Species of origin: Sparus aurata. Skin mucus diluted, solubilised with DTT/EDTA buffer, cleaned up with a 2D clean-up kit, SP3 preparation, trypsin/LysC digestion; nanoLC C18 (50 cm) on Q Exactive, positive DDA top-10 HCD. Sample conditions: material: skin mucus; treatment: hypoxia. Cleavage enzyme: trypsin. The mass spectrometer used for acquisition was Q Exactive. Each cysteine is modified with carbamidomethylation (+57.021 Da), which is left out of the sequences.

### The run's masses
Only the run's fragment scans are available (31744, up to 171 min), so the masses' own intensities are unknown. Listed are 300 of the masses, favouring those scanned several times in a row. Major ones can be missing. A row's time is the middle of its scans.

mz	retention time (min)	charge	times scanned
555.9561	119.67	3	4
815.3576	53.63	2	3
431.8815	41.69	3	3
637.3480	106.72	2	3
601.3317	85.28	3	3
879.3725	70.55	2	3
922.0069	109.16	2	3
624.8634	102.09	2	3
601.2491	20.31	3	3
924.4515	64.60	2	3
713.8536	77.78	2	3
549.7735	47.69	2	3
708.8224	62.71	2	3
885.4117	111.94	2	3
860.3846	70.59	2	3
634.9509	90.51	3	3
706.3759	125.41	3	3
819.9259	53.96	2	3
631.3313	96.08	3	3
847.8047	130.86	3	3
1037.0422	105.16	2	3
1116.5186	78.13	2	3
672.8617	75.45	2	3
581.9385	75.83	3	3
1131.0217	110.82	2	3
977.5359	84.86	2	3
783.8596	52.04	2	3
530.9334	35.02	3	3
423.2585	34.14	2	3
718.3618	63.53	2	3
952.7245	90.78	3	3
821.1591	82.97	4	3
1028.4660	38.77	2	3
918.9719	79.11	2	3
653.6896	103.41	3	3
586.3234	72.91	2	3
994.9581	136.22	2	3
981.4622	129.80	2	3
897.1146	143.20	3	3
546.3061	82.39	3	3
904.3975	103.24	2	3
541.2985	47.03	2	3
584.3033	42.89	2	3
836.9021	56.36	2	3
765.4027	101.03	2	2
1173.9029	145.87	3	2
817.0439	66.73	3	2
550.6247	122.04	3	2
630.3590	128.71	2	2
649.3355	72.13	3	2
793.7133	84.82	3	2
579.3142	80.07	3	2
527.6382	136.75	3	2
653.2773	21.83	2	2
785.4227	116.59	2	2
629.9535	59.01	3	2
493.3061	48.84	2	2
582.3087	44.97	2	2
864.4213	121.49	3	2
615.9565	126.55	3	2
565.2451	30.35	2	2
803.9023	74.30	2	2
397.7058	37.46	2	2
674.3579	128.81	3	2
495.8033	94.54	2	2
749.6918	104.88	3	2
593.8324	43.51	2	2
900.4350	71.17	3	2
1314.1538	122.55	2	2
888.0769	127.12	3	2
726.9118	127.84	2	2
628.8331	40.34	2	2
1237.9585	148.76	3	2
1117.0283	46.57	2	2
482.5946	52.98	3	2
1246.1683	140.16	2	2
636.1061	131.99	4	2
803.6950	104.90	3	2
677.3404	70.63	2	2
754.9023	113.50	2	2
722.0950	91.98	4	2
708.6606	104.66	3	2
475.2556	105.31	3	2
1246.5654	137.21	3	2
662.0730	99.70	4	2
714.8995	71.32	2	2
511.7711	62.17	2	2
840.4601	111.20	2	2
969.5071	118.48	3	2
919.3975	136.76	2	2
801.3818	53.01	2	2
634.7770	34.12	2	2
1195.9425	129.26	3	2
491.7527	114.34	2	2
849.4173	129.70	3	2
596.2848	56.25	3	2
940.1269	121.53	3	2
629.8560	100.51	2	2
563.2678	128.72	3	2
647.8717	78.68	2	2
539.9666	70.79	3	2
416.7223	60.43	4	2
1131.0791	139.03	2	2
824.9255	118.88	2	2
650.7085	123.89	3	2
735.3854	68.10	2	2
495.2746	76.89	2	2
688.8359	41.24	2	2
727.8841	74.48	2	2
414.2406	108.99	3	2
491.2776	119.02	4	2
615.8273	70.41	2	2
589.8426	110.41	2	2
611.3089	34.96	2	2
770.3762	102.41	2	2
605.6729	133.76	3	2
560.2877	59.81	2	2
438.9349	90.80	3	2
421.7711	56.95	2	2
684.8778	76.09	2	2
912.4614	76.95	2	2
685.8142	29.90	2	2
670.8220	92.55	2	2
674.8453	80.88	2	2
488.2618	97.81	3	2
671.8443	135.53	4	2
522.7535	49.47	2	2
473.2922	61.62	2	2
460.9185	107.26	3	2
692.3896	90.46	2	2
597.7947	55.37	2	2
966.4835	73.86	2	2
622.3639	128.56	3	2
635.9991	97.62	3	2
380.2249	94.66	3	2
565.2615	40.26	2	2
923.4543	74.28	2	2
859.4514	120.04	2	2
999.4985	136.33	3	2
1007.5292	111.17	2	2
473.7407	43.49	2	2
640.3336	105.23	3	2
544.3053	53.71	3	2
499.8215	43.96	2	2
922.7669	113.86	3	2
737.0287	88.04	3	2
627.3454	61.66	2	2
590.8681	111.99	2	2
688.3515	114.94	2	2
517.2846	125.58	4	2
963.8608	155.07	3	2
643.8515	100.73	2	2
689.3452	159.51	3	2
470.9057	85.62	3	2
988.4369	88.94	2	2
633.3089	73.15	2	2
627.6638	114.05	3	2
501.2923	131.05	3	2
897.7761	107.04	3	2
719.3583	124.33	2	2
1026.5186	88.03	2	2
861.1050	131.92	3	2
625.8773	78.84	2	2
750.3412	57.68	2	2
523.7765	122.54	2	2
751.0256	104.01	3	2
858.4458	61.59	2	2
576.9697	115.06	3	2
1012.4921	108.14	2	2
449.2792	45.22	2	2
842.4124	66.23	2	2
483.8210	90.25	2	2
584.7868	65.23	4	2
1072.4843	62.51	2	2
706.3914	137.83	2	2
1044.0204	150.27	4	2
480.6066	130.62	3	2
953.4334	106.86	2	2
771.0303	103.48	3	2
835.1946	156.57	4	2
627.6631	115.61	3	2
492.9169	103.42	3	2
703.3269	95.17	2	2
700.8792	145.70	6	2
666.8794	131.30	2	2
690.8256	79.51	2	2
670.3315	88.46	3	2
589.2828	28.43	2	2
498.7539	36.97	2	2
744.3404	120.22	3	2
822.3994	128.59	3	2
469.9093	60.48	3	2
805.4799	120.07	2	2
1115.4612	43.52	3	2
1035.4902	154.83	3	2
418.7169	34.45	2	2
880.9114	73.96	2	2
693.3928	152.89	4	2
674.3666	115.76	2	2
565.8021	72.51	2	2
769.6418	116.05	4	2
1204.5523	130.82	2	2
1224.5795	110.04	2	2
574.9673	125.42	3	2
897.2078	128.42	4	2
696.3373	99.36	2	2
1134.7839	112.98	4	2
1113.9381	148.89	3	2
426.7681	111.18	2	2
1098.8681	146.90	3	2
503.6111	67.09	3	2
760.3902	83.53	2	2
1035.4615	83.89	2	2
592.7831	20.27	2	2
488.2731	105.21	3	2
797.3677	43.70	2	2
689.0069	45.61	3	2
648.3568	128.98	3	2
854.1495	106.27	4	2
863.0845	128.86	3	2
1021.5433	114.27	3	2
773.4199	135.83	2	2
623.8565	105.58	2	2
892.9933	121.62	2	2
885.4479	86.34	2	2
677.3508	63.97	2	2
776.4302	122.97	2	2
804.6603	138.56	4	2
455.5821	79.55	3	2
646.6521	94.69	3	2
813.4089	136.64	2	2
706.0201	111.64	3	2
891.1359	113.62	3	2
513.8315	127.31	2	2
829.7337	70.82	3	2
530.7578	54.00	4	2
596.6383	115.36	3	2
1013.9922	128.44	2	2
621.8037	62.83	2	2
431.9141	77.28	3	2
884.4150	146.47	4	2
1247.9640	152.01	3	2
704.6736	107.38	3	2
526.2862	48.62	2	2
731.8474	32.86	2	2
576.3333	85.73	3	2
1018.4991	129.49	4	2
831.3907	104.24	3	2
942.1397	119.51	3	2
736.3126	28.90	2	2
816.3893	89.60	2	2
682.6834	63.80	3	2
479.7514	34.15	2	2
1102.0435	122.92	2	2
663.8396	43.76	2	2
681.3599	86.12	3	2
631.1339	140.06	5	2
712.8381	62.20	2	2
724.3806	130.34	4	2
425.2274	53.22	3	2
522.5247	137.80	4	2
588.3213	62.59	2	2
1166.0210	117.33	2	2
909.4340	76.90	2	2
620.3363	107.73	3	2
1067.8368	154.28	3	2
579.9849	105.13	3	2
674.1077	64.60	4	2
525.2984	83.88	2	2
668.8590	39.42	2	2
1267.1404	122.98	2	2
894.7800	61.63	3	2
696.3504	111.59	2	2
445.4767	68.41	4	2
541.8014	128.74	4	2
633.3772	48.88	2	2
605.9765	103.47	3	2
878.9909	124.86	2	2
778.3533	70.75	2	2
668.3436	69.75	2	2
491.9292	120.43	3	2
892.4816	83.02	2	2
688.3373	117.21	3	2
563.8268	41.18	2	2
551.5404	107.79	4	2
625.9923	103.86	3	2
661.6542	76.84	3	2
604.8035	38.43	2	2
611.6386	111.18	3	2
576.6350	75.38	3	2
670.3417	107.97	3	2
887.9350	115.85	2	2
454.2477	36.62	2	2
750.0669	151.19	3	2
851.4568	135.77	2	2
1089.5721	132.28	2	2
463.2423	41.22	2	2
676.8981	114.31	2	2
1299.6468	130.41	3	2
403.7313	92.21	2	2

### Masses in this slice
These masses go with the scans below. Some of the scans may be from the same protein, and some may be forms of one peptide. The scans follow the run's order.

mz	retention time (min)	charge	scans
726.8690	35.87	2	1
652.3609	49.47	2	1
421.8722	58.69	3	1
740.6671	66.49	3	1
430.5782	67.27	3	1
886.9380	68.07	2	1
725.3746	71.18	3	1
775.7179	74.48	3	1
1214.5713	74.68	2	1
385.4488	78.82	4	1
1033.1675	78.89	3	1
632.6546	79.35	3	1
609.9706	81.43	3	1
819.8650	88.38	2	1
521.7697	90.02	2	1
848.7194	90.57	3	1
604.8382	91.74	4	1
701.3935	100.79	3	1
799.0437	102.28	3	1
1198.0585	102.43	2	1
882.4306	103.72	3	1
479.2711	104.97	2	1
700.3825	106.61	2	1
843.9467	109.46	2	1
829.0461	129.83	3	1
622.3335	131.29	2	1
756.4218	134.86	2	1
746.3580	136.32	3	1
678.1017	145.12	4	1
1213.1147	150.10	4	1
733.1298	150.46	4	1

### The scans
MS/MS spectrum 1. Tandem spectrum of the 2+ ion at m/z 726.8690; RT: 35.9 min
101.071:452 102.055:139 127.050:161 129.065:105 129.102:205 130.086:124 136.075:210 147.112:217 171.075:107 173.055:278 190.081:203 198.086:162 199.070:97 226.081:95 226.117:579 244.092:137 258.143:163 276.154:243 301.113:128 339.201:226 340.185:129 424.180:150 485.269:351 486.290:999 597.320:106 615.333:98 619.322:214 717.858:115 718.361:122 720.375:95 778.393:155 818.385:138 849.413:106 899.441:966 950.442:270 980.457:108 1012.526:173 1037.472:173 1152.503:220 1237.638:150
Best match: QSPQLPETSPGPSK
ID confidence: 0.90
Protein: Nuclear pore complex protein Nup153 (ptdss1b, A0A671U210)
Ions assigned: 147.11 y1, 485.27 y5, 899.44 y9, 1012.53 y10, 1237.64 y12, 619.32 y12^2, 129.10 y1-H2O, 130.09 y1-NH3, 198.09 b2-H2O, 199.07 b2-NH3, 424.18 b4-NH3, 101.07 a1, 717.86 parent-H2O^2, 226.12 int(PQ), 339.20 int(PQL), 340.19 int(LPE), 102.06 imm(E), 718.36 parent-H2O^2+i

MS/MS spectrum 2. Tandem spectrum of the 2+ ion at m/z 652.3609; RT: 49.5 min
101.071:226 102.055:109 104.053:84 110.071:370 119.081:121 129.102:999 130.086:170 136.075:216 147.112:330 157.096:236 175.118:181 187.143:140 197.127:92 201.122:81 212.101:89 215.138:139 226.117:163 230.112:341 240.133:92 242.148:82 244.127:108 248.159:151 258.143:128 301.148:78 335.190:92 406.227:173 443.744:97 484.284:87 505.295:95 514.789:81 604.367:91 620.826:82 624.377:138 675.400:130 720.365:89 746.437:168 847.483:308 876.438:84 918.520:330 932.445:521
Best match: GVTQATAAVVASTK
ID confidence: 0.90
Protein: Huntingtin-interacting protein 1 (HIP1, A0A671WX58)
Ions assigned: 147.11 y1, 248.16 y2, 335.19 y3, 406.23 y4, 505.30 y5, 604.37 y6, 675.40 y7, 746.44 y8, 847.48 y9, 918.52 y10, 157.10 b2, 258.14 b3, 130.09 y1-NH3, 514.79 y11-H2O^2, 240.13 b3-H2O, 129.10 a2, 201.12 int(VT), 212.10 int(TQ-H2O), 226.12 int(ATA-H2O), 230.11 int(TQ), 242.15 int(AAV), 244.13 int(ATA), 301.15 int(TQA), 101.07 imm(Q)

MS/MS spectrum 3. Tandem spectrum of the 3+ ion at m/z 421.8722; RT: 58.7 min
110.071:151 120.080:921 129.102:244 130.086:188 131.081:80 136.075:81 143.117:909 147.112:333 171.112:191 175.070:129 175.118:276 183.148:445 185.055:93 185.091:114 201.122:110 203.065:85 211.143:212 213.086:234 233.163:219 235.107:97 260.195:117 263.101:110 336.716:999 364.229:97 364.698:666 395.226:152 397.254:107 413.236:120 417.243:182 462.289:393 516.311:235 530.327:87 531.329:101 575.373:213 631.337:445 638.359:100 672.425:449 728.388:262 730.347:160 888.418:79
Best match: LFDSASMDHIK
ID confidence: 0.99
Protein: Eukaryotic translation initiation factor 3 subunit I (EIF3I, A0A671THB7)
Ions assigned: 147.11 y1, 260.20 y2, 397.25 y3, 730.35 y6, 888.42 y8, 129.10 y1-H2O, 130.09 y1-NH3, 233.16 a2, 110.07 imm(H), 120.08 imm(F)
Likely also present: LPDVLER [z=2] - 175.12 y1, 211.14 b2, 417.24 y3, 516.31 y4, 631.34 y5, 728.39 y6

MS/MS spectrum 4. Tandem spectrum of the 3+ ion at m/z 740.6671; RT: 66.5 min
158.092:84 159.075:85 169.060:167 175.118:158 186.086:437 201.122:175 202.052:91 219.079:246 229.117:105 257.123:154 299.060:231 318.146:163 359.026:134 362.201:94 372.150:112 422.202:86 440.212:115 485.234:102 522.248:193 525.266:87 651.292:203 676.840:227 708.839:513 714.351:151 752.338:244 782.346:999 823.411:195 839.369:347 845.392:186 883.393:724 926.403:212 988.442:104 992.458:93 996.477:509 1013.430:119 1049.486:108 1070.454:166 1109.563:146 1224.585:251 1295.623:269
Best match: FGTTHGIMFGTGSSSTESNSSK
ID confidence: 0.99
Protein: Nuclear pore complex protein Nup153 (ptdss1b, A0A671U210)
Ions assigned: 522.25 y5, 651.29 y6, 752.34 y7, 839.37 y8, 926.40 y9, 1013.43 y10, 1070.45 y11, 714.35 b7, 845.39 b8, 992.46 b9, 1049.49 b10

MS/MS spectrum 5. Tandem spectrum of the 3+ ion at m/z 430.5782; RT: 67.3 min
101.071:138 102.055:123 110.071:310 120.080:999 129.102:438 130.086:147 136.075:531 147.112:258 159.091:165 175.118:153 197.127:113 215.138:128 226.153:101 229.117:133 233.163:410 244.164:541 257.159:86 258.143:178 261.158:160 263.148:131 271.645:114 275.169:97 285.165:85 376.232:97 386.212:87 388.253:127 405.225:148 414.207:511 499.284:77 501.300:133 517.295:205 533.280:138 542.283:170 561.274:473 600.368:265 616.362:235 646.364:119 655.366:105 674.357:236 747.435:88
Best match: RQEFLVELQK
ID confidence: 0.99
Protein: Septin (SEPTIN10, A0A671WK05)
Ions assigned: 147.11 y1, 275.17 y2, 388.25 y3, 517.30 y4, 616.36 y5, 285.17 b2, 414.21 b3, 561.27 b4, 674.36 b5, 129.10 y1-H2O, 130.09 y1-NH3, 257.16 y2-H2O, 258.14 y2-NH3, 499.28 y4-H2O, 386.21 a3, 533.28 a4, 646.36 a5, 229.12 int(VE), 233.16 int(FL-CO), 261.16 int(FL), 101.07 imm(Q), 102.06 imm(E), 120.08 imm(F)

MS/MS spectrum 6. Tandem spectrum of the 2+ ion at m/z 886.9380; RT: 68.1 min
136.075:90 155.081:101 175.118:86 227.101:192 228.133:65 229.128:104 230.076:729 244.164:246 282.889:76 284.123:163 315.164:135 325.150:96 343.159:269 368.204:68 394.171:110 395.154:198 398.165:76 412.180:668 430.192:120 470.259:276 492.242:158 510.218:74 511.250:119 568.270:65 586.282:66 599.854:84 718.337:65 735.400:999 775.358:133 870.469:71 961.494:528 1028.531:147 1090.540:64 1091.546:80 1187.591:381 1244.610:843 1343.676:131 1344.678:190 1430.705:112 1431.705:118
Best match: DNLSVGPEPEPPAPEPK
ID confidence: 0.99
Protein: Jupiter microtubule associated homolog 2 (JPT2, A0A671VQQ8)
Ions assigned: 244.16 y2, 470.26 y4, 735.40 y7, 961.49 y9, 1090.54 y10, 1187.59 y11, 1244.61 y12, 1343.68 y13, 1430.71 y14, 230.08 b2, 343.16 b3, 430.19 b4, 586.28 b6, 325.15 b3-H2O, 412.18 b4-H2O, 511.25 b5-H2O, 568.27 b6-H2O, 315.16 a3, 155.08 int(GP), 227.10 int(PE), 228.13 int(NL), 284.12 int(GPE), 492.24 int(PEPPA), 1091.55 y10+i, 1344.68 y13+i, 1431.71 y14+i

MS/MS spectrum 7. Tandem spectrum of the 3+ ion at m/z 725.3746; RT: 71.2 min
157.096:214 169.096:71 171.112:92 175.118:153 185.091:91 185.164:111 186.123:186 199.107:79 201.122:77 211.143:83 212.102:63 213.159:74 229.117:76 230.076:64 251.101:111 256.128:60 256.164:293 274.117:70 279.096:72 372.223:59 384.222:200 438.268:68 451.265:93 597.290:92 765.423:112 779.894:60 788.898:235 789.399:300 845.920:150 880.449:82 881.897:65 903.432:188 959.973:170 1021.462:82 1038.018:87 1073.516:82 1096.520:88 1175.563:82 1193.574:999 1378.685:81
Best match: VGVIDNPTGKPSEDNTVLYR
ID confidence: 0.99
Protein: UDP-glucose ceramide glucosyltransferase-like 1 (UGGT2, A0A671W0D9)
Ions assigned: 175.12 y1, 451.27 y3, 765.42 y6, 880.45 y7, 1096.52 y9, 1193.57 y10, 597.29 y10^2, 1378.69 y12, 788.90 y14^2, 845.92 y15^2, 903.43 y16^2, 959.97 y17^2, 1038.02 y19^2, 157.10 b2, 256.16 b3, 1175.56 y10-H2O, 779.89 y14-H2O^2, 171.11 int(PT-CO), 185.09 int(PS), 185.16 int(VI-CO), 186.12 int(GK), 199.11 int(PT), 201.12 int(TV), 212.10 int(NP), 213.16 int(VI), 229.12 int(ID), 230.08 int(DN), 256.13 int(PTG), 384.22 int(PTGK), 789.40 y14^2+i

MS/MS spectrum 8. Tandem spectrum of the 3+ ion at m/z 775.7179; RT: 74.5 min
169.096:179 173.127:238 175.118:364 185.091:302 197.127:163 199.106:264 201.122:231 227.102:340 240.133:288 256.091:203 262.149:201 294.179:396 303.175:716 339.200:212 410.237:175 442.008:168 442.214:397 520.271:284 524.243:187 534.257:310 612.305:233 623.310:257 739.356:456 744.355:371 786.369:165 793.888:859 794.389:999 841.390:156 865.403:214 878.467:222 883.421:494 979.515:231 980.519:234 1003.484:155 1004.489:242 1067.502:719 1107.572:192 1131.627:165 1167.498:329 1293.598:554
Best match: EEPAAVAAPPVPEPSPSSPPDQR
ID confidence: 0.90
Protein: Jupiter microtubule associated homolog 2 (JPT2, A0A671VQQ8)
Ions assigned: 175.12 y1, 303.18 y2, 612.31 y5, 786.37 y7, 883.42 y8, 442.21 y8^2, 1067.50 y10, 534.26 y10^2, 1293.60 y12, 793.89 y15^2, 739.36 b8, 865.40 y8-H2O, 169.10 int(PA), 185.09 int(PS), 197.13 int(PV), 199.11 int(EP-CO), 227.10 int(EP), 240.13 int(PAA), 294.18 int(PPV), 339.20 int(PAAV), 410.24 int(PAAVA), 520.27 int(PPVPE), 794.39 y15^2+i

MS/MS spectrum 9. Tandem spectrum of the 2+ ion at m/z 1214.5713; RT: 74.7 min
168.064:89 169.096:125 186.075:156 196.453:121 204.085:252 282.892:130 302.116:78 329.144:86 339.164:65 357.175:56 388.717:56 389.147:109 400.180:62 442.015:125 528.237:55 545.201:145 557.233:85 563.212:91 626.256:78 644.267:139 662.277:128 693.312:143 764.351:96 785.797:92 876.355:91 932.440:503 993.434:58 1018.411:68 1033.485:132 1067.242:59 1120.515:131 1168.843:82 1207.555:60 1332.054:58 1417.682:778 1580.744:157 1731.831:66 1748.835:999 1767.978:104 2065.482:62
Best match: STMSSSVPAYPLSSTPAASSGGSGGGK
ID confidence: 0.90
Protein: Nuclear pore complex protein Nup153 (ptdss1b, A0A671U210)
Ions assigned: 693.31 y9, 764.35 y10, 932.44 y12, 1033.49 y13, 1120.52 y14, 1207.56 y15, 1417.68 y17, 1580.74 y18, 1748.84 y20, 302.12 b3-H2O, 389.15 b4-H2O, 563.21 b6-H2O, 662.28 b7-H2O, 993.43 b10-H2O, 169.10 int(PA), 357.18 int(STPA)

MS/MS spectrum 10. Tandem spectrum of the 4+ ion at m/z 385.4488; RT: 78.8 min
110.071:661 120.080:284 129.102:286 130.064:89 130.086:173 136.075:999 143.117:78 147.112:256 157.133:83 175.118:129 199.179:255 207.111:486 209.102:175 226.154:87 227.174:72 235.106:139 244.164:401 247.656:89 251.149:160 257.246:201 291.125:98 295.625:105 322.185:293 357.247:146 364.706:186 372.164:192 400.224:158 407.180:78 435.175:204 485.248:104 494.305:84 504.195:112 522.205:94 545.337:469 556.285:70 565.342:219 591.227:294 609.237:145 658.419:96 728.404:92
Best match: EWHSSLAYAHLPK
ID confidence: 0.99
Protein: acetyl-CoA carboxylase (ACACA, A0A671USZ3)
Ions assigned: 147.11 y1, 244.16 y2, 357.25 y3, 494.31 y4, 247.66 y4^2, 565.34 y5, 728.40 y6, 364.71 y6^2, 400.22 y7^2, 129.10 y1-H2O, 130.09 y1-NH3, 226.15 y2-H2O, 435.18 b3-H2O, 522.21 b4-H2O, 609.24 b5-H2O, 207.11 int(AY-CO), 209.10 int(AH), 235.11 int(AY), 251.15 int(HL), 322.19 int(AHL), 372.16 int(YAH), 485.25 int(YAHL), 110.07 imm(H), 136.08 imm(Y)

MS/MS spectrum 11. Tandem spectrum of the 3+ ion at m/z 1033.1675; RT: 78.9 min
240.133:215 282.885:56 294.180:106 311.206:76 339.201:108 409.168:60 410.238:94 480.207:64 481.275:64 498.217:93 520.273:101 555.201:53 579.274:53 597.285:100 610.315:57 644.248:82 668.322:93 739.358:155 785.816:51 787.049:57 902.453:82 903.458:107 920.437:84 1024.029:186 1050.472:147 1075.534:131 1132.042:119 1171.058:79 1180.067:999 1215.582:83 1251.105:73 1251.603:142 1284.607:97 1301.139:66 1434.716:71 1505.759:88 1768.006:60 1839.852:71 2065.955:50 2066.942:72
Compared with scan 8, the neutral mass is about 772.35 Da heavier. Recurring here: that scan's b8. Moved by the same mass, divided by the ion's charge: scan 8's y2 to 1075.53 (y9 here), y10 to 1839.85 (y17 here), y10^2 to 920.44 (y17^2 here), y12 to 2065.96 (y19 here), y15^2 to 1180.07 (y22^2 here).
Best match: EEPAAVAAPPVPEPSPSSPPDQRDETADLK
ID confidence: 0.60
Protein: Jupiter microtubule associated homolog 2 (JPT2, A0A671VQQ8), if the peptide is right
Ions assigned: 1075.53 y9, 1839.85 y17, 920.44 y17^2, 2065.96 y19, 1180.07 y22^2, 1215.58 y23^2, 1251.11 y24^2, 498.22 b5, 597.29 b6, 668.32 b7, 739.36 b8, 1171.06 y22-H2O^2, 409.17 b4-H2O, 480.21 b5-H2O, 579.27 b6-H2O, 240.13 int(PAA), 294.18 int(PPV), 339.20 int(PAAV), 410.24 int(PAAVA), 481.28 int(PAAVAA), 520.27 int(PPVPE), 1251.60 y24^2+i, 2066.94 y19+i

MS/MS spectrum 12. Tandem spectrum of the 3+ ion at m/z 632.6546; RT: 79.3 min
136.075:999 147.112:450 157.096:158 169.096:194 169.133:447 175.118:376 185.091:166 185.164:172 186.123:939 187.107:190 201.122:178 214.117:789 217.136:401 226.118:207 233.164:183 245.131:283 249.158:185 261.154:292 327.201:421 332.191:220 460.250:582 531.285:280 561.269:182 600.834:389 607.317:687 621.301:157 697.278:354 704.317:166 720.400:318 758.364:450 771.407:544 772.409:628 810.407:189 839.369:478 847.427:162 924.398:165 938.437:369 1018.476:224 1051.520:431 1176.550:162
Best match: KEPTGSSAPSSFLFGAANK
ID confidence: 0.90
Protein: Nuclear pore complex protein Nup153 (ptdss1b, A0A671U210)
Ions assigned: 147.11 y1, 261.15 y2, 332.19 y3, 460.25 y5, 607.32 y6, 720.40 y7, 758.36 b8, 1176.55 b12, 169.10 b3-H2O^2, 327.20 a3

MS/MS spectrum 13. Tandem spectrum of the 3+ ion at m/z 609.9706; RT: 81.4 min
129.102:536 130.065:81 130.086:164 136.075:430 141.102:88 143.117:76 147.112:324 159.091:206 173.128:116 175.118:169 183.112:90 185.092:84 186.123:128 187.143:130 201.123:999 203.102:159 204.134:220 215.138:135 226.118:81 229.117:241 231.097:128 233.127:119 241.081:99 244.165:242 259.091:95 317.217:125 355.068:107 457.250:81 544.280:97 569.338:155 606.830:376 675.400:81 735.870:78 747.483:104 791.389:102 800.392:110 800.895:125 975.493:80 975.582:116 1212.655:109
Best match: DLEEEPEDDRGLILGK
ID confidence: 0.90
Protein: DENN domain containing 4C (DENND4C, A0A671YX40)
Ions assigned: 147.11 y1, 204.13 y2, 317.22 y3, 1212.66 y11, 606.83 y11^2, 735.87 y13^2, 800.39 y14^2, 229.12 b2, 129.10 y1-H2O, 130.09 y1-NH3, 186.12 y2-H2O, 791.39 y14-H2O^2, 201.12 a2, 231.10 int(EE-CO), 241.08 int(EE-H2O), 259.09 int(EE), 800.90 y14^2+i

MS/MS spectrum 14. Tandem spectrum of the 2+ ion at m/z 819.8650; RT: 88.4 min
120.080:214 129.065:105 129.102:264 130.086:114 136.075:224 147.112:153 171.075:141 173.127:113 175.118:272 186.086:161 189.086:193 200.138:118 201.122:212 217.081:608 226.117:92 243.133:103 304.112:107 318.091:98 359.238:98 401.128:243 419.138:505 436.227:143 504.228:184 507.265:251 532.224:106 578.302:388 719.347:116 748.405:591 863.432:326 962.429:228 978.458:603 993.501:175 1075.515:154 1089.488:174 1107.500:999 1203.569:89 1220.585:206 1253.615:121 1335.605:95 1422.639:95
Best match: TDSDIEDDGLAANFR
ID confidence: 0.99
Protein: acetyl-CoA carboxylase (ACACA, A0A671USZ3)
Ions assigned: 175.12 y1, 436.23 y3, 507.27 y4, 578.30 y5, 748.41 y7, 863.43 y8, 978.46 y9, 1107.50 y10, 1220.59 y11, 1335.61 y12, 1422.64 y13, 217.08 b2, 304.11 b3, 419.14 b4, 532.22 b5, 1089.49 y10-H2O, 401.13 b4-H2O, 189.09 a2, 504.23 a5, 186.09 int(AN), 243.13 int(IE), 318.09 int(DSD), 120.08 imm(F)

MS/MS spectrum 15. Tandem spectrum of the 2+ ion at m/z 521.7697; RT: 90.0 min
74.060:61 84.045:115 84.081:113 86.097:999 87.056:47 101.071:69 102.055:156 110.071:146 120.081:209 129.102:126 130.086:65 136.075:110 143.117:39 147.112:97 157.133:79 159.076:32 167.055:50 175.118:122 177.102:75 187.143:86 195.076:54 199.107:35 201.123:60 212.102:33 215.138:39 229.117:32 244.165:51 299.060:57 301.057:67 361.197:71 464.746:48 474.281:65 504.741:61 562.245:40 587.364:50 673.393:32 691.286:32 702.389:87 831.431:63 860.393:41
Best match: NPEDLIWR
ID confidence: 0.99
Protein: Methylmalonyl-CoA mutase, mitochondrial (MMUT, A0A671UGK9)
Ions assigned: 175.12 y1, 361.20 y2, 474.28 y3, 587.36 y4, 702.39 y5, 831.43 y6, 464.75 y7^2, 212.10 b2, 195.08 b2-NH3, 87.06 a1, 201.12 int(DL-CO), 229.12 int(DL), 84.05 imm(E-H2O), 86.10 imm(L/I), 102.06 imm(E)

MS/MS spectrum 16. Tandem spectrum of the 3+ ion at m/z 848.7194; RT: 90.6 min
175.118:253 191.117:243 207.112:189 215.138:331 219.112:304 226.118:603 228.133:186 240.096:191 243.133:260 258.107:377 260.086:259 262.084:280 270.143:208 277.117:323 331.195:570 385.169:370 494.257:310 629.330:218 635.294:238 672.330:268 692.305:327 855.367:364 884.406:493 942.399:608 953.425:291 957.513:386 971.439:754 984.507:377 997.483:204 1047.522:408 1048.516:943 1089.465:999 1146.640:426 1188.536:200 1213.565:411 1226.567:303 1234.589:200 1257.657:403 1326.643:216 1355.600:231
Best match: unknown

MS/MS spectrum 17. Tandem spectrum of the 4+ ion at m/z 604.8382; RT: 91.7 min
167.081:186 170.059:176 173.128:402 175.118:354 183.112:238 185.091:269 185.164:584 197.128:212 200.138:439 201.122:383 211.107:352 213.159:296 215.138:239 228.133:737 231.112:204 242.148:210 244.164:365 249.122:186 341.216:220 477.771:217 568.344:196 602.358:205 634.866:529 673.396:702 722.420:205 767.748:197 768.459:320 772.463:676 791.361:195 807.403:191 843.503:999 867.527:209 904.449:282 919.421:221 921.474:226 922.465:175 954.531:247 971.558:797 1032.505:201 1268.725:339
Best match: VQQAELHTGALPSIQAVALRGEK
ID confidence: 0.90
Protein: acetyl-CoA carboxylase (ACACA, A0A671USZ3)
Ions assigned: 602.36 y5, 673.40 y6, 772.46 y7, 843.50 y8, 971.56 y9, 1268.73 y12, 634.87 y12^2, 228.13 b2, 954.53 y9-NH3, 477.77 y9-NH3^2, 211.11 b2-NH3, 200.14 a2, 167.08 int(PS-H2O), 173.13 int(SI-CO), 183.11 int(SI-H2O), 185.09 int(PS), 201.12 int(SI), 242.15 int(IQ)

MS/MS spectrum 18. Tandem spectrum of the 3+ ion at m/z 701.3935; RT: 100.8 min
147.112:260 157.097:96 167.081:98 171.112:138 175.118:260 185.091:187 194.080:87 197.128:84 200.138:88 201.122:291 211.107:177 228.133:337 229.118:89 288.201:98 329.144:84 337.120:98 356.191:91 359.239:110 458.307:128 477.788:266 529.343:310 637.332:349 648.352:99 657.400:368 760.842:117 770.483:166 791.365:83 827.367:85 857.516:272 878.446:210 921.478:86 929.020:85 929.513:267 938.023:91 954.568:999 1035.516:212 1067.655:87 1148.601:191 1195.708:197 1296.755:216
Compared with scan 17, this peptide measures about 314.17 Da lighter. Shared peaks include scan 17's b2. Moved by the same mass: scan 17's y5 to 288.20 (y2 here), y6 to 359.24 (y3 here), y7 to 458.31 (y4 here), y8 to 529.34 (y5 here), y9 to 657.40 (y6 here).
Best match: VQQAELHTGALPSIQAVALR
ID confidence: 0.99
Protein: acetyl-CoA carboxylase (ACACA, A0A671USZ3)
Ions assigned: 175.12 y1, 288.20 y2, 359.24 y3, 458.31 y4, 529.34 y5, 657.40 y6, 770.48 y7, 857.52 y8, 954.57 y9, 477.79 y9^2, 1067.66 y10, 1195.71 y12, 1296.76 y13, 938.02 y18^2, 228.13 b2, 356.19 b3, 1035.52 b10, 1148.60 b11, 929.02 y18-H2O^2, 929.51 y18-NH3^2, 211.11 b2-NH3, 200.14 a2, 157.10 int(PS-CO), 167.08 int(PS-H2O), 171.11 int(AV), 185.09 int(PS), 201.12 int(SI), 329.14 int(QAE)

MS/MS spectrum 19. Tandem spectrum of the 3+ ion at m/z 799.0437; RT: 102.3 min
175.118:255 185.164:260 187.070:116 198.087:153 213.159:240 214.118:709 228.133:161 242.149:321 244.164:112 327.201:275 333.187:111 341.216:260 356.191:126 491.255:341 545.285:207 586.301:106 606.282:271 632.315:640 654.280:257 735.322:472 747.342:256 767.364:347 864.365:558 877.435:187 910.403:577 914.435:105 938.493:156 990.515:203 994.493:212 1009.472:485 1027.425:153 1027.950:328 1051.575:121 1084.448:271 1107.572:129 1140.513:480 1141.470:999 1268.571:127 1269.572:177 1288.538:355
Best match: VLQPPGGGSSNLFGGYEEDSAASR
ID confidence: 0.99
Protein: Jupiter microtubule associated homolog 2 (JPT2, A0A671VQQ8)
Ions assigned: 175.12 y1, 333.19 y3, 491.26 y5, 606.28 y6, 735.32 y7, 864.37 y8, 1027.43 y9, 1084.45 y10, 1141.47 y11, 1288.54 y12, 1027.95 y21^2, 213.16 b2, 341.22 b3, 994.49 b11, 1107.57 b12, 185.16 a2, 228.13 int(NL), 242.15 int(LQ)

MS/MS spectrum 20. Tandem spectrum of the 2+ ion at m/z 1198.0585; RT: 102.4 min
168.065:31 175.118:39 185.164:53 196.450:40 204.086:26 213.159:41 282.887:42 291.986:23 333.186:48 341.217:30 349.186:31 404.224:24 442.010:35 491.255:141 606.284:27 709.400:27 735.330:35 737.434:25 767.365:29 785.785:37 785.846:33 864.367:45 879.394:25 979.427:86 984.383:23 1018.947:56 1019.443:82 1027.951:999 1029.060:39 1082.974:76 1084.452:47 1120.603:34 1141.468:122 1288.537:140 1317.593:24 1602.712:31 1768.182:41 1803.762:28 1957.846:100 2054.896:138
Same neutral mass as scan 19, in a different charge state and at about the same time. Recurring here: scan 19's y5, y6, y7, y8, y10, y11, y12 and y21^2.
Best match: VLQPPGGGSSNLFGGYEEDSAASR
ID confidence: 0.99
Protein: Jupiter microtubule associated homolog 2 (JPT2, A0A671VQQ8)
Ions assigned: 175.12 y1, 333.19 y3, 404.22 y4, 491.26 y5, 606.28 y6, 735.33 y7, 864.37 y8, 1084.45 y10, 1141.47 y11, 1288.54 y12, 1602.71 y15, 1803.76 y18, 1957.85 y20, 979.43 y20^2, 2054.90 y21, 1027.95 y21^2, 213.16 b2, 341.22 b3, 1018.95 y21-H2O^2, 1019.44 y21-NH3^2, 1082.97 y22-H2O^2, 185.16 a2

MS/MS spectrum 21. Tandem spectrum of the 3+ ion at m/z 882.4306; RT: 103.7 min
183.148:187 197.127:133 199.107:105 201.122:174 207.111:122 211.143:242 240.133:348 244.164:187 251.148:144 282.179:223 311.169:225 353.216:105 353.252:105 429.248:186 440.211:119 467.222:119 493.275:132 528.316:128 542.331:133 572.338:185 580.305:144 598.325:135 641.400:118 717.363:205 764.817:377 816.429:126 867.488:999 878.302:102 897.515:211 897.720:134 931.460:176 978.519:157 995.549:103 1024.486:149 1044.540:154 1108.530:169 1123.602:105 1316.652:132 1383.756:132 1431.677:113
Best match: IPAAASSPLSTSMDGTNLDVSHFQAK
ID confidence: 0.90
Protein: Nuclear pore complex protein Nup153 (ptdss1b, A0A671U210)
Ions assigned: 493.28 y4, 717.36 y6, 816.43 y7, 931.46 y8, 1044.54 y9, 1316.65 y12, 1431.68 y13, 1024.49 y19^2, 211.14 b2, 282.18 b3, 353.22 b4, 201.12 y2-NH3, 580.31 b7-H2O, 978.52 b11-H2O, 183.15 a2, 240.13 int(PAA), 311.17 int(PAAA)

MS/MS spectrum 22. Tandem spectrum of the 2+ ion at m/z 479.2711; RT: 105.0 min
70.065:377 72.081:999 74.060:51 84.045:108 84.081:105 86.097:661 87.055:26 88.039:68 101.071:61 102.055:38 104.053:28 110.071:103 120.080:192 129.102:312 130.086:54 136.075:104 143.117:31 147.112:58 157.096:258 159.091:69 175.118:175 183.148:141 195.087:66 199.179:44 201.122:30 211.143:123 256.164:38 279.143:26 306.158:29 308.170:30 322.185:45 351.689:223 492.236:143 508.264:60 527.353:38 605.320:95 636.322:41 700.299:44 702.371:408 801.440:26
Best match: GVVPLWMR
ID confidence: 0.99
Protein: Solute carrier family 25 member 3 (SLC25A3, A0A671V716)
Ions assigned: 175.12 y1, 306.16 y2, 492.24 y3, 605.32 y4, 702.37 y5, 351.69 y5^2, 801.44 y6, 157.10 b2, 256.16 b3, 129.10 a2, 183.15 int(PL-CO), 211.14 int(PL), 70.07 imm(P), 72.08 imm(V), 86.10 imm(L/I), 104.05 imm(M), 159.09 imm(W)

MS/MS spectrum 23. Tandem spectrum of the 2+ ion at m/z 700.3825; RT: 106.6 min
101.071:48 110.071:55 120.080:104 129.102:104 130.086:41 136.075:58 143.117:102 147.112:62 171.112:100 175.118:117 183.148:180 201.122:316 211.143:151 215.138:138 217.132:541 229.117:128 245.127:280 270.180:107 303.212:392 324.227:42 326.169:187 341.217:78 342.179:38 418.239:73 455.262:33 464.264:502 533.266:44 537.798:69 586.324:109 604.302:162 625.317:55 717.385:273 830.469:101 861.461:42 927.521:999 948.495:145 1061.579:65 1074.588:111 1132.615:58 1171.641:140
Best match: DLPFPIIADDKR
ID confidence: 0.99
Protein: Peroxiredoxin-6 (prdx6, A0A671V7L5)
Ions assigned: 175.12 y1, 303.21 y2, 418.24 y3, 533.27 y4, 604.30 y5, 717.39 y6, 830.47 y7, 927.52 y8, 464.26 y8^2, 1074.59 y9, 537.80 y9^2, 1171.64 y10, 586.32 y10^2, 229.12 b2, 326.17 b3, 455.26 y8-H2O^2, 201.12 a2, 183.15 int(LP-CO), 211.14 int(LP), 217.13 int(PF-CO), 245.13 int(PF), 324.23 int(PII), 342.18 int(PFP), 625.32 int(PIIADD), 120.08 imm(F)

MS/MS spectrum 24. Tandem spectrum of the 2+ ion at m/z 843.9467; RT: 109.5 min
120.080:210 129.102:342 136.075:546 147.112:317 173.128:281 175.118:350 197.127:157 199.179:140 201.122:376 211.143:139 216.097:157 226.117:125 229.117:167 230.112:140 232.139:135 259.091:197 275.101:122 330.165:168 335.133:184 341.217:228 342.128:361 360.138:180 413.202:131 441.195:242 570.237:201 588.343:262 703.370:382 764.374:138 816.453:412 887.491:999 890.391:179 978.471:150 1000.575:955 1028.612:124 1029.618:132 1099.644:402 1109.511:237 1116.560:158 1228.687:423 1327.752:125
Best match: EETVEVLAIDNTVVR
ID confidence: 0.99
Protein: Methylmalonyl-CoA mutase, mitochondrial (MMUT, A0A671UGK9)
Ions assigned: 175.12 y1, 588.34 y5, 703.37 y6, 816.45 y7, 887.49 y8, 1000.58 y9, 1099.64 y10, 1228.69 y11, 1327.75 y12, 259.09 b2, 360.14 b3, 342.13 b3-H2O, 441.20 b4-H2O, 570.24 b5-H2O, 173.13 int(TV-CO), 201.12 int(TV), 216.10 int(NT), 229.12 int(VE), 330.17 int(ETV)

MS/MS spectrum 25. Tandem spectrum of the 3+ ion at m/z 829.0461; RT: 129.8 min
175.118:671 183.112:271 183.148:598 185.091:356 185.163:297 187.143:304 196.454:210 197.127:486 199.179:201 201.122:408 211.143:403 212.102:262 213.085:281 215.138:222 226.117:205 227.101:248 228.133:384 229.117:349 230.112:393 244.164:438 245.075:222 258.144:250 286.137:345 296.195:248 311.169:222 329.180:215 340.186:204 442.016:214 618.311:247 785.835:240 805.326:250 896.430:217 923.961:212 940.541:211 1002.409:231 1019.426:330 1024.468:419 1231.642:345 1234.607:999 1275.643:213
Best match: QTSQDSSAVDMTPIEADFTWQK
ID confidence: 0.60
Protein: DENN domain containing 4C (DENND4C, A0A671YX40), if the peptide is right
Ions assigned: 1024.47 y8, 1234.61 y10, 230.11 b2, 805.33 b8, 1019.43 b10, 258.14 y2-NH3, 212.10 b2-H2O, 213.09 b2-NH3, 286.14 int(AVD), 340.19 int(PIE)

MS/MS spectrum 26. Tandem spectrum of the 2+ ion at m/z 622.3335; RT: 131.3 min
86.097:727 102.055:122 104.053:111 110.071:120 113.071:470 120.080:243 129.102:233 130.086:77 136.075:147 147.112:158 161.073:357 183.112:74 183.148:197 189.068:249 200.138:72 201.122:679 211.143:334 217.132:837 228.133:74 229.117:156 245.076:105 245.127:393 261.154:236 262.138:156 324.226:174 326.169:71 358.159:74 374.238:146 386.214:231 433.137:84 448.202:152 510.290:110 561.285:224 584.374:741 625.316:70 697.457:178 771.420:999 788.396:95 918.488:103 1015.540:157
Against scan 23, this peptide measures about 156.10 Da lighter. Recurring here: scan 23's b2 and b3. Shifted by that mass: that scan's y2 to 147.11 (y1 here), y3 to 262.14 (y2 here), y5 to 448.20 (y4 here), y6 to 561.29 (y5 here), y8 to 771.42 (y7 here).
Best match: DLPFPIIADDK
ID confidence: 0.99
Protein: Peroxiredoxin-6 (prdx6, A0A671V7L5)
Ions assigned: 147.11 y1, 262.14 y2, 448.20 y4, 561.29 y5, 771.42 y7, 386.21 y7^2, 918.49 y8, 1015.54 y9, 229.12 b2, 326.17 b3, 129.10 y1-H2O, 130.09 y1-NH3, 201.12 a2, 183.15 int(LP-CO), 211.14 int(LP), 217.13 int(PF-CO), 245.13 int(PF), 324.23 int(PII), 510.29 int(PIIAD), 625.32 int(PIIADD), 86.10 imm(L/I), 120.08 imm(F)

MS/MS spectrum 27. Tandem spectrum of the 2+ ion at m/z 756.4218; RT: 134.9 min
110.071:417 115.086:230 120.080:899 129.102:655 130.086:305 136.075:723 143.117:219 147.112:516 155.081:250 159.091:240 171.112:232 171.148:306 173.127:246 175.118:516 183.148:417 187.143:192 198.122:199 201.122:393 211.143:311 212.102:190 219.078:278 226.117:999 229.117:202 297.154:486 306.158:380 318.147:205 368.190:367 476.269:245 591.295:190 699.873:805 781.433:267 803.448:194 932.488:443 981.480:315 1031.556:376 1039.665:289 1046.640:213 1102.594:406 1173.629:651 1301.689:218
Best match: IPQAAVEVIDSIEK
ID confidence: 0.99
Protein: Methylmalonyl-CoA mutase, mitochondrial (MMUT, A0A671UGK9)
Ions assigned: 147.11 y1, 476.27 y4, 591.30 y5, 803.45 y7, 932.49 y8, 1031.56 y9, 1102.59 y10, 1173.63 y11, 1301.69 y12, 699.87 y13^2, 211.14 b2, 129.10 y1-H2O, 130.09 y1-NH3, 183.15 a2, 297.15 int(PQA), 368.19 int(PQAA)

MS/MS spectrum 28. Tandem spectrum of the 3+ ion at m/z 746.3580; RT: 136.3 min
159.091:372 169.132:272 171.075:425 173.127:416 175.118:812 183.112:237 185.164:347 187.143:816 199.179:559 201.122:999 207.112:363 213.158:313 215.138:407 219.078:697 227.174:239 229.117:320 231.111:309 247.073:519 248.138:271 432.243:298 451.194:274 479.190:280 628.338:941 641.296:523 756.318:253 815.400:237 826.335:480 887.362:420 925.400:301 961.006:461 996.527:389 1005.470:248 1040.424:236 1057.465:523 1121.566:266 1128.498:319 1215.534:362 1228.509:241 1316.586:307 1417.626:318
Best match: IIEEAPATIATSDVFEDMER
ID confidence: 0.90
Protein: acetyl-CoA carboxylase (ACACA, A0A671USZ3)
Ions assigned: 175.12 y1, 826.34 y6, 925.40 y7, 1040.42 y8, 1228.51 y10, 227.17 b2, 199.18 a2

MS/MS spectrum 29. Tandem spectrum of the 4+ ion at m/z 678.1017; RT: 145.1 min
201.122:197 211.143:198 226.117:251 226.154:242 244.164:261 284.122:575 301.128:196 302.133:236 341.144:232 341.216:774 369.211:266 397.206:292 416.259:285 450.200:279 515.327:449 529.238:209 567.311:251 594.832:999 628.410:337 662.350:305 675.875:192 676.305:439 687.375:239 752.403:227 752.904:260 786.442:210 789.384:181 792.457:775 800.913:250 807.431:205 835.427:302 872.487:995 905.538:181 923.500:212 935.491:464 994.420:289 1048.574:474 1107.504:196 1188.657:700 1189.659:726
Best match: MQAERPDTM(+15.99)LGIVSGALHVADVNLR
ID confidence: 0.40
Also possible: M(+15.99)QAERPDTMLGIVSGALHVADVNLR, 0.20
Protein: acetyl-CoA carboxylase (ACACA, A0A671USZ3), if the peptide is right
Ions assigned for the first candidate: 687.38 y6, 786.44 y7, 923.50 y8, 675.88 y13^2, 752.40 y15-NH3^2, 752.90 y15-NH3^2+i

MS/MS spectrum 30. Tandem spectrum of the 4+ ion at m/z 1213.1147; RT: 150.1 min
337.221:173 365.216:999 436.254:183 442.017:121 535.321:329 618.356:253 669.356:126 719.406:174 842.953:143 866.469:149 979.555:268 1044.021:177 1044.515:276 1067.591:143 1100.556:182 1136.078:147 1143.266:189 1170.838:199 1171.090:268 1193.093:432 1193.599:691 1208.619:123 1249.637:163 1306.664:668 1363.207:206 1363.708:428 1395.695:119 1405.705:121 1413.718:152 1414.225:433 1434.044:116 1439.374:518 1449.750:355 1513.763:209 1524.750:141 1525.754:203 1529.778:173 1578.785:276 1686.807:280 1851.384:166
Best match: no peptide assigned

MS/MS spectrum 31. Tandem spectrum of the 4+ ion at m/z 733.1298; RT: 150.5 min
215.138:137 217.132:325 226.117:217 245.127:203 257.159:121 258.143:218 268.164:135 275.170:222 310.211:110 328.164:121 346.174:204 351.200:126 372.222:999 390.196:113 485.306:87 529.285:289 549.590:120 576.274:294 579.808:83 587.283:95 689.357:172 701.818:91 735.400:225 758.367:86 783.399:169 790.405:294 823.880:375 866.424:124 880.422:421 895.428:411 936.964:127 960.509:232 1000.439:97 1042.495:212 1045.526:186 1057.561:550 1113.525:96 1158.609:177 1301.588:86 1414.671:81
Best match: no peptide assigned

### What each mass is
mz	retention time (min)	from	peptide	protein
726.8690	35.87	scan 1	QSPQLPETSPGPSK	ptdss1b
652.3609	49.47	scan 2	GVTQATAAVVASTK	HIP1
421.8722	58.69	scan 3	LFDSASMDHIK	EIF3I
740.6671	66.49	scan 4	FGTTHGIMFGTGSSSTESNSSK	ptdss1b
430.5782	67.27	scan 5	RQEFLVELQK	SEPTIN10
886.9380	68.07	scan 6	DNLSVGPEPEPPAPEPK	JPT2
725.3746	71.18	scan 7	VGVIDNPTGKPSEDNTVLYR	UGGT2
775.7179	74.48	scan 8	EEPAAVAAPPVPEPSPSSPPDQR	JPT2
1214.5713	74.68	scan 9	STMSSSVPAYPLSSTPAASSGGSGGGK	ptdss1b
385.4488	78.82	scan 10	EWHSSLAYAHLPK	ACACA
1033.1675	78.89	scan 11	EEPAAVAAPPVPEPSPSSPPDQRDETADLK (uncertain)	JPT2, if the peptide is right
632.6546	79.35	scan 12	KEPTGSSAPSSFLFGAANK	ptdss1b
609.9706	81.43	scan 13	DLEEEPEDDRGLILGK	DENND4C
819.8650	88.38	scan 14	TDSDIEDDGLAANFR	ACACA
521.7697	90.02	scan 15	NPEDLIWR	MMUT
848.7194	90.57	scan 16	unlabelled	-
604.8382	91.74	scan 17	VQQAELHTGALPSIQAVALRGEK	ACACA
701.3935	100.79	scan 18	VQQAELHTGALPSIQAVALR	ACACA
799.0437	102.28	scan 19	VLQPPGGGSSNLFGGYEEDSAASR	JPT2
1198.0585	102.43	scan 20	VLQPPGGGSSNLFGGYEEDSAASR	JPT2
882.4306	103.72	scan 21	IPAAASSPLSTSMDGTNLDVSHFQAK	ptdss1b
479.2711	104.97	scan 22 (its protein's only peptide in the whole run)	GVVPLWMR	SLC25A3 (rests on one peptide)
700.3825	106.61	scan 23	DLPFPIIADDKR	prdx6
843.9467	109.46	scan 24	EETVEVLAIDNTVVR	MMUT
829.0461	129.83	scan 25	QTSQDSSAVDMTPIEADFTWQK (uncertain)	DENND4C, if the peptide is right
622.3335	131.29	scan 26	DLPFPIIADDK	prdx6
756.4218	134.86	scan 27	IPQAAVEVIDSIEK	MMUT
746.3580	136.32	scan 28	IIEEAPATIATSDVFEDMER	ACACA
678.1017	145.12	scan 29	MQAERPDTM(+15.99)LGIVSGALHVADVNLR (only a guess)	ACACA, if the peptide is right
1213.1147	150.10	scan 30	unlabelled	-
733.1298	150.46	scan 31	unlabelled	-

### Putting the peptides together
- Scans 1, 4, 9, 12 and 21: 5 peptides of Nuclear pore complex protein Nup153 (ptdss1b, A0A671U210). These scans cover residues 342-367, 421-461, 1026-1047 and 1157-1175 of its 1557 residues.
- Scans 6, 8, 19 and 20: 3 peptides of Jupiter microtubule associated homolog 2 (JPT2, A0A671VQQ8). These scans cover residues 20-43, 121-137 and 157-179 of its 215 residues. Scan 11 may belong here too.
- Scans 10, 14, 17, 18 and 28: 5 peptides of acetyl-CoA carboxylase (ACACA, A0A671USZ3). These scans cover residues 376-395, 815-837, 1286-1300 and 1589-1601 of its 2324 residues. Scan 29 may belong here too.
- Scans 15, 24 and 27: 3 peptides of Methylmalonyl-CoA mutase, mitochondrial (MMUT, A0A671UGK9). These scans cover residues 59-66, 501-515 and 732-745 of its 754 residues.
- Scans 23 and 26: 2 peptides of Peroxiredoxin-6 (prdx6, A0A671V7L5). These scans cover residues 95-106 of its 229 residues.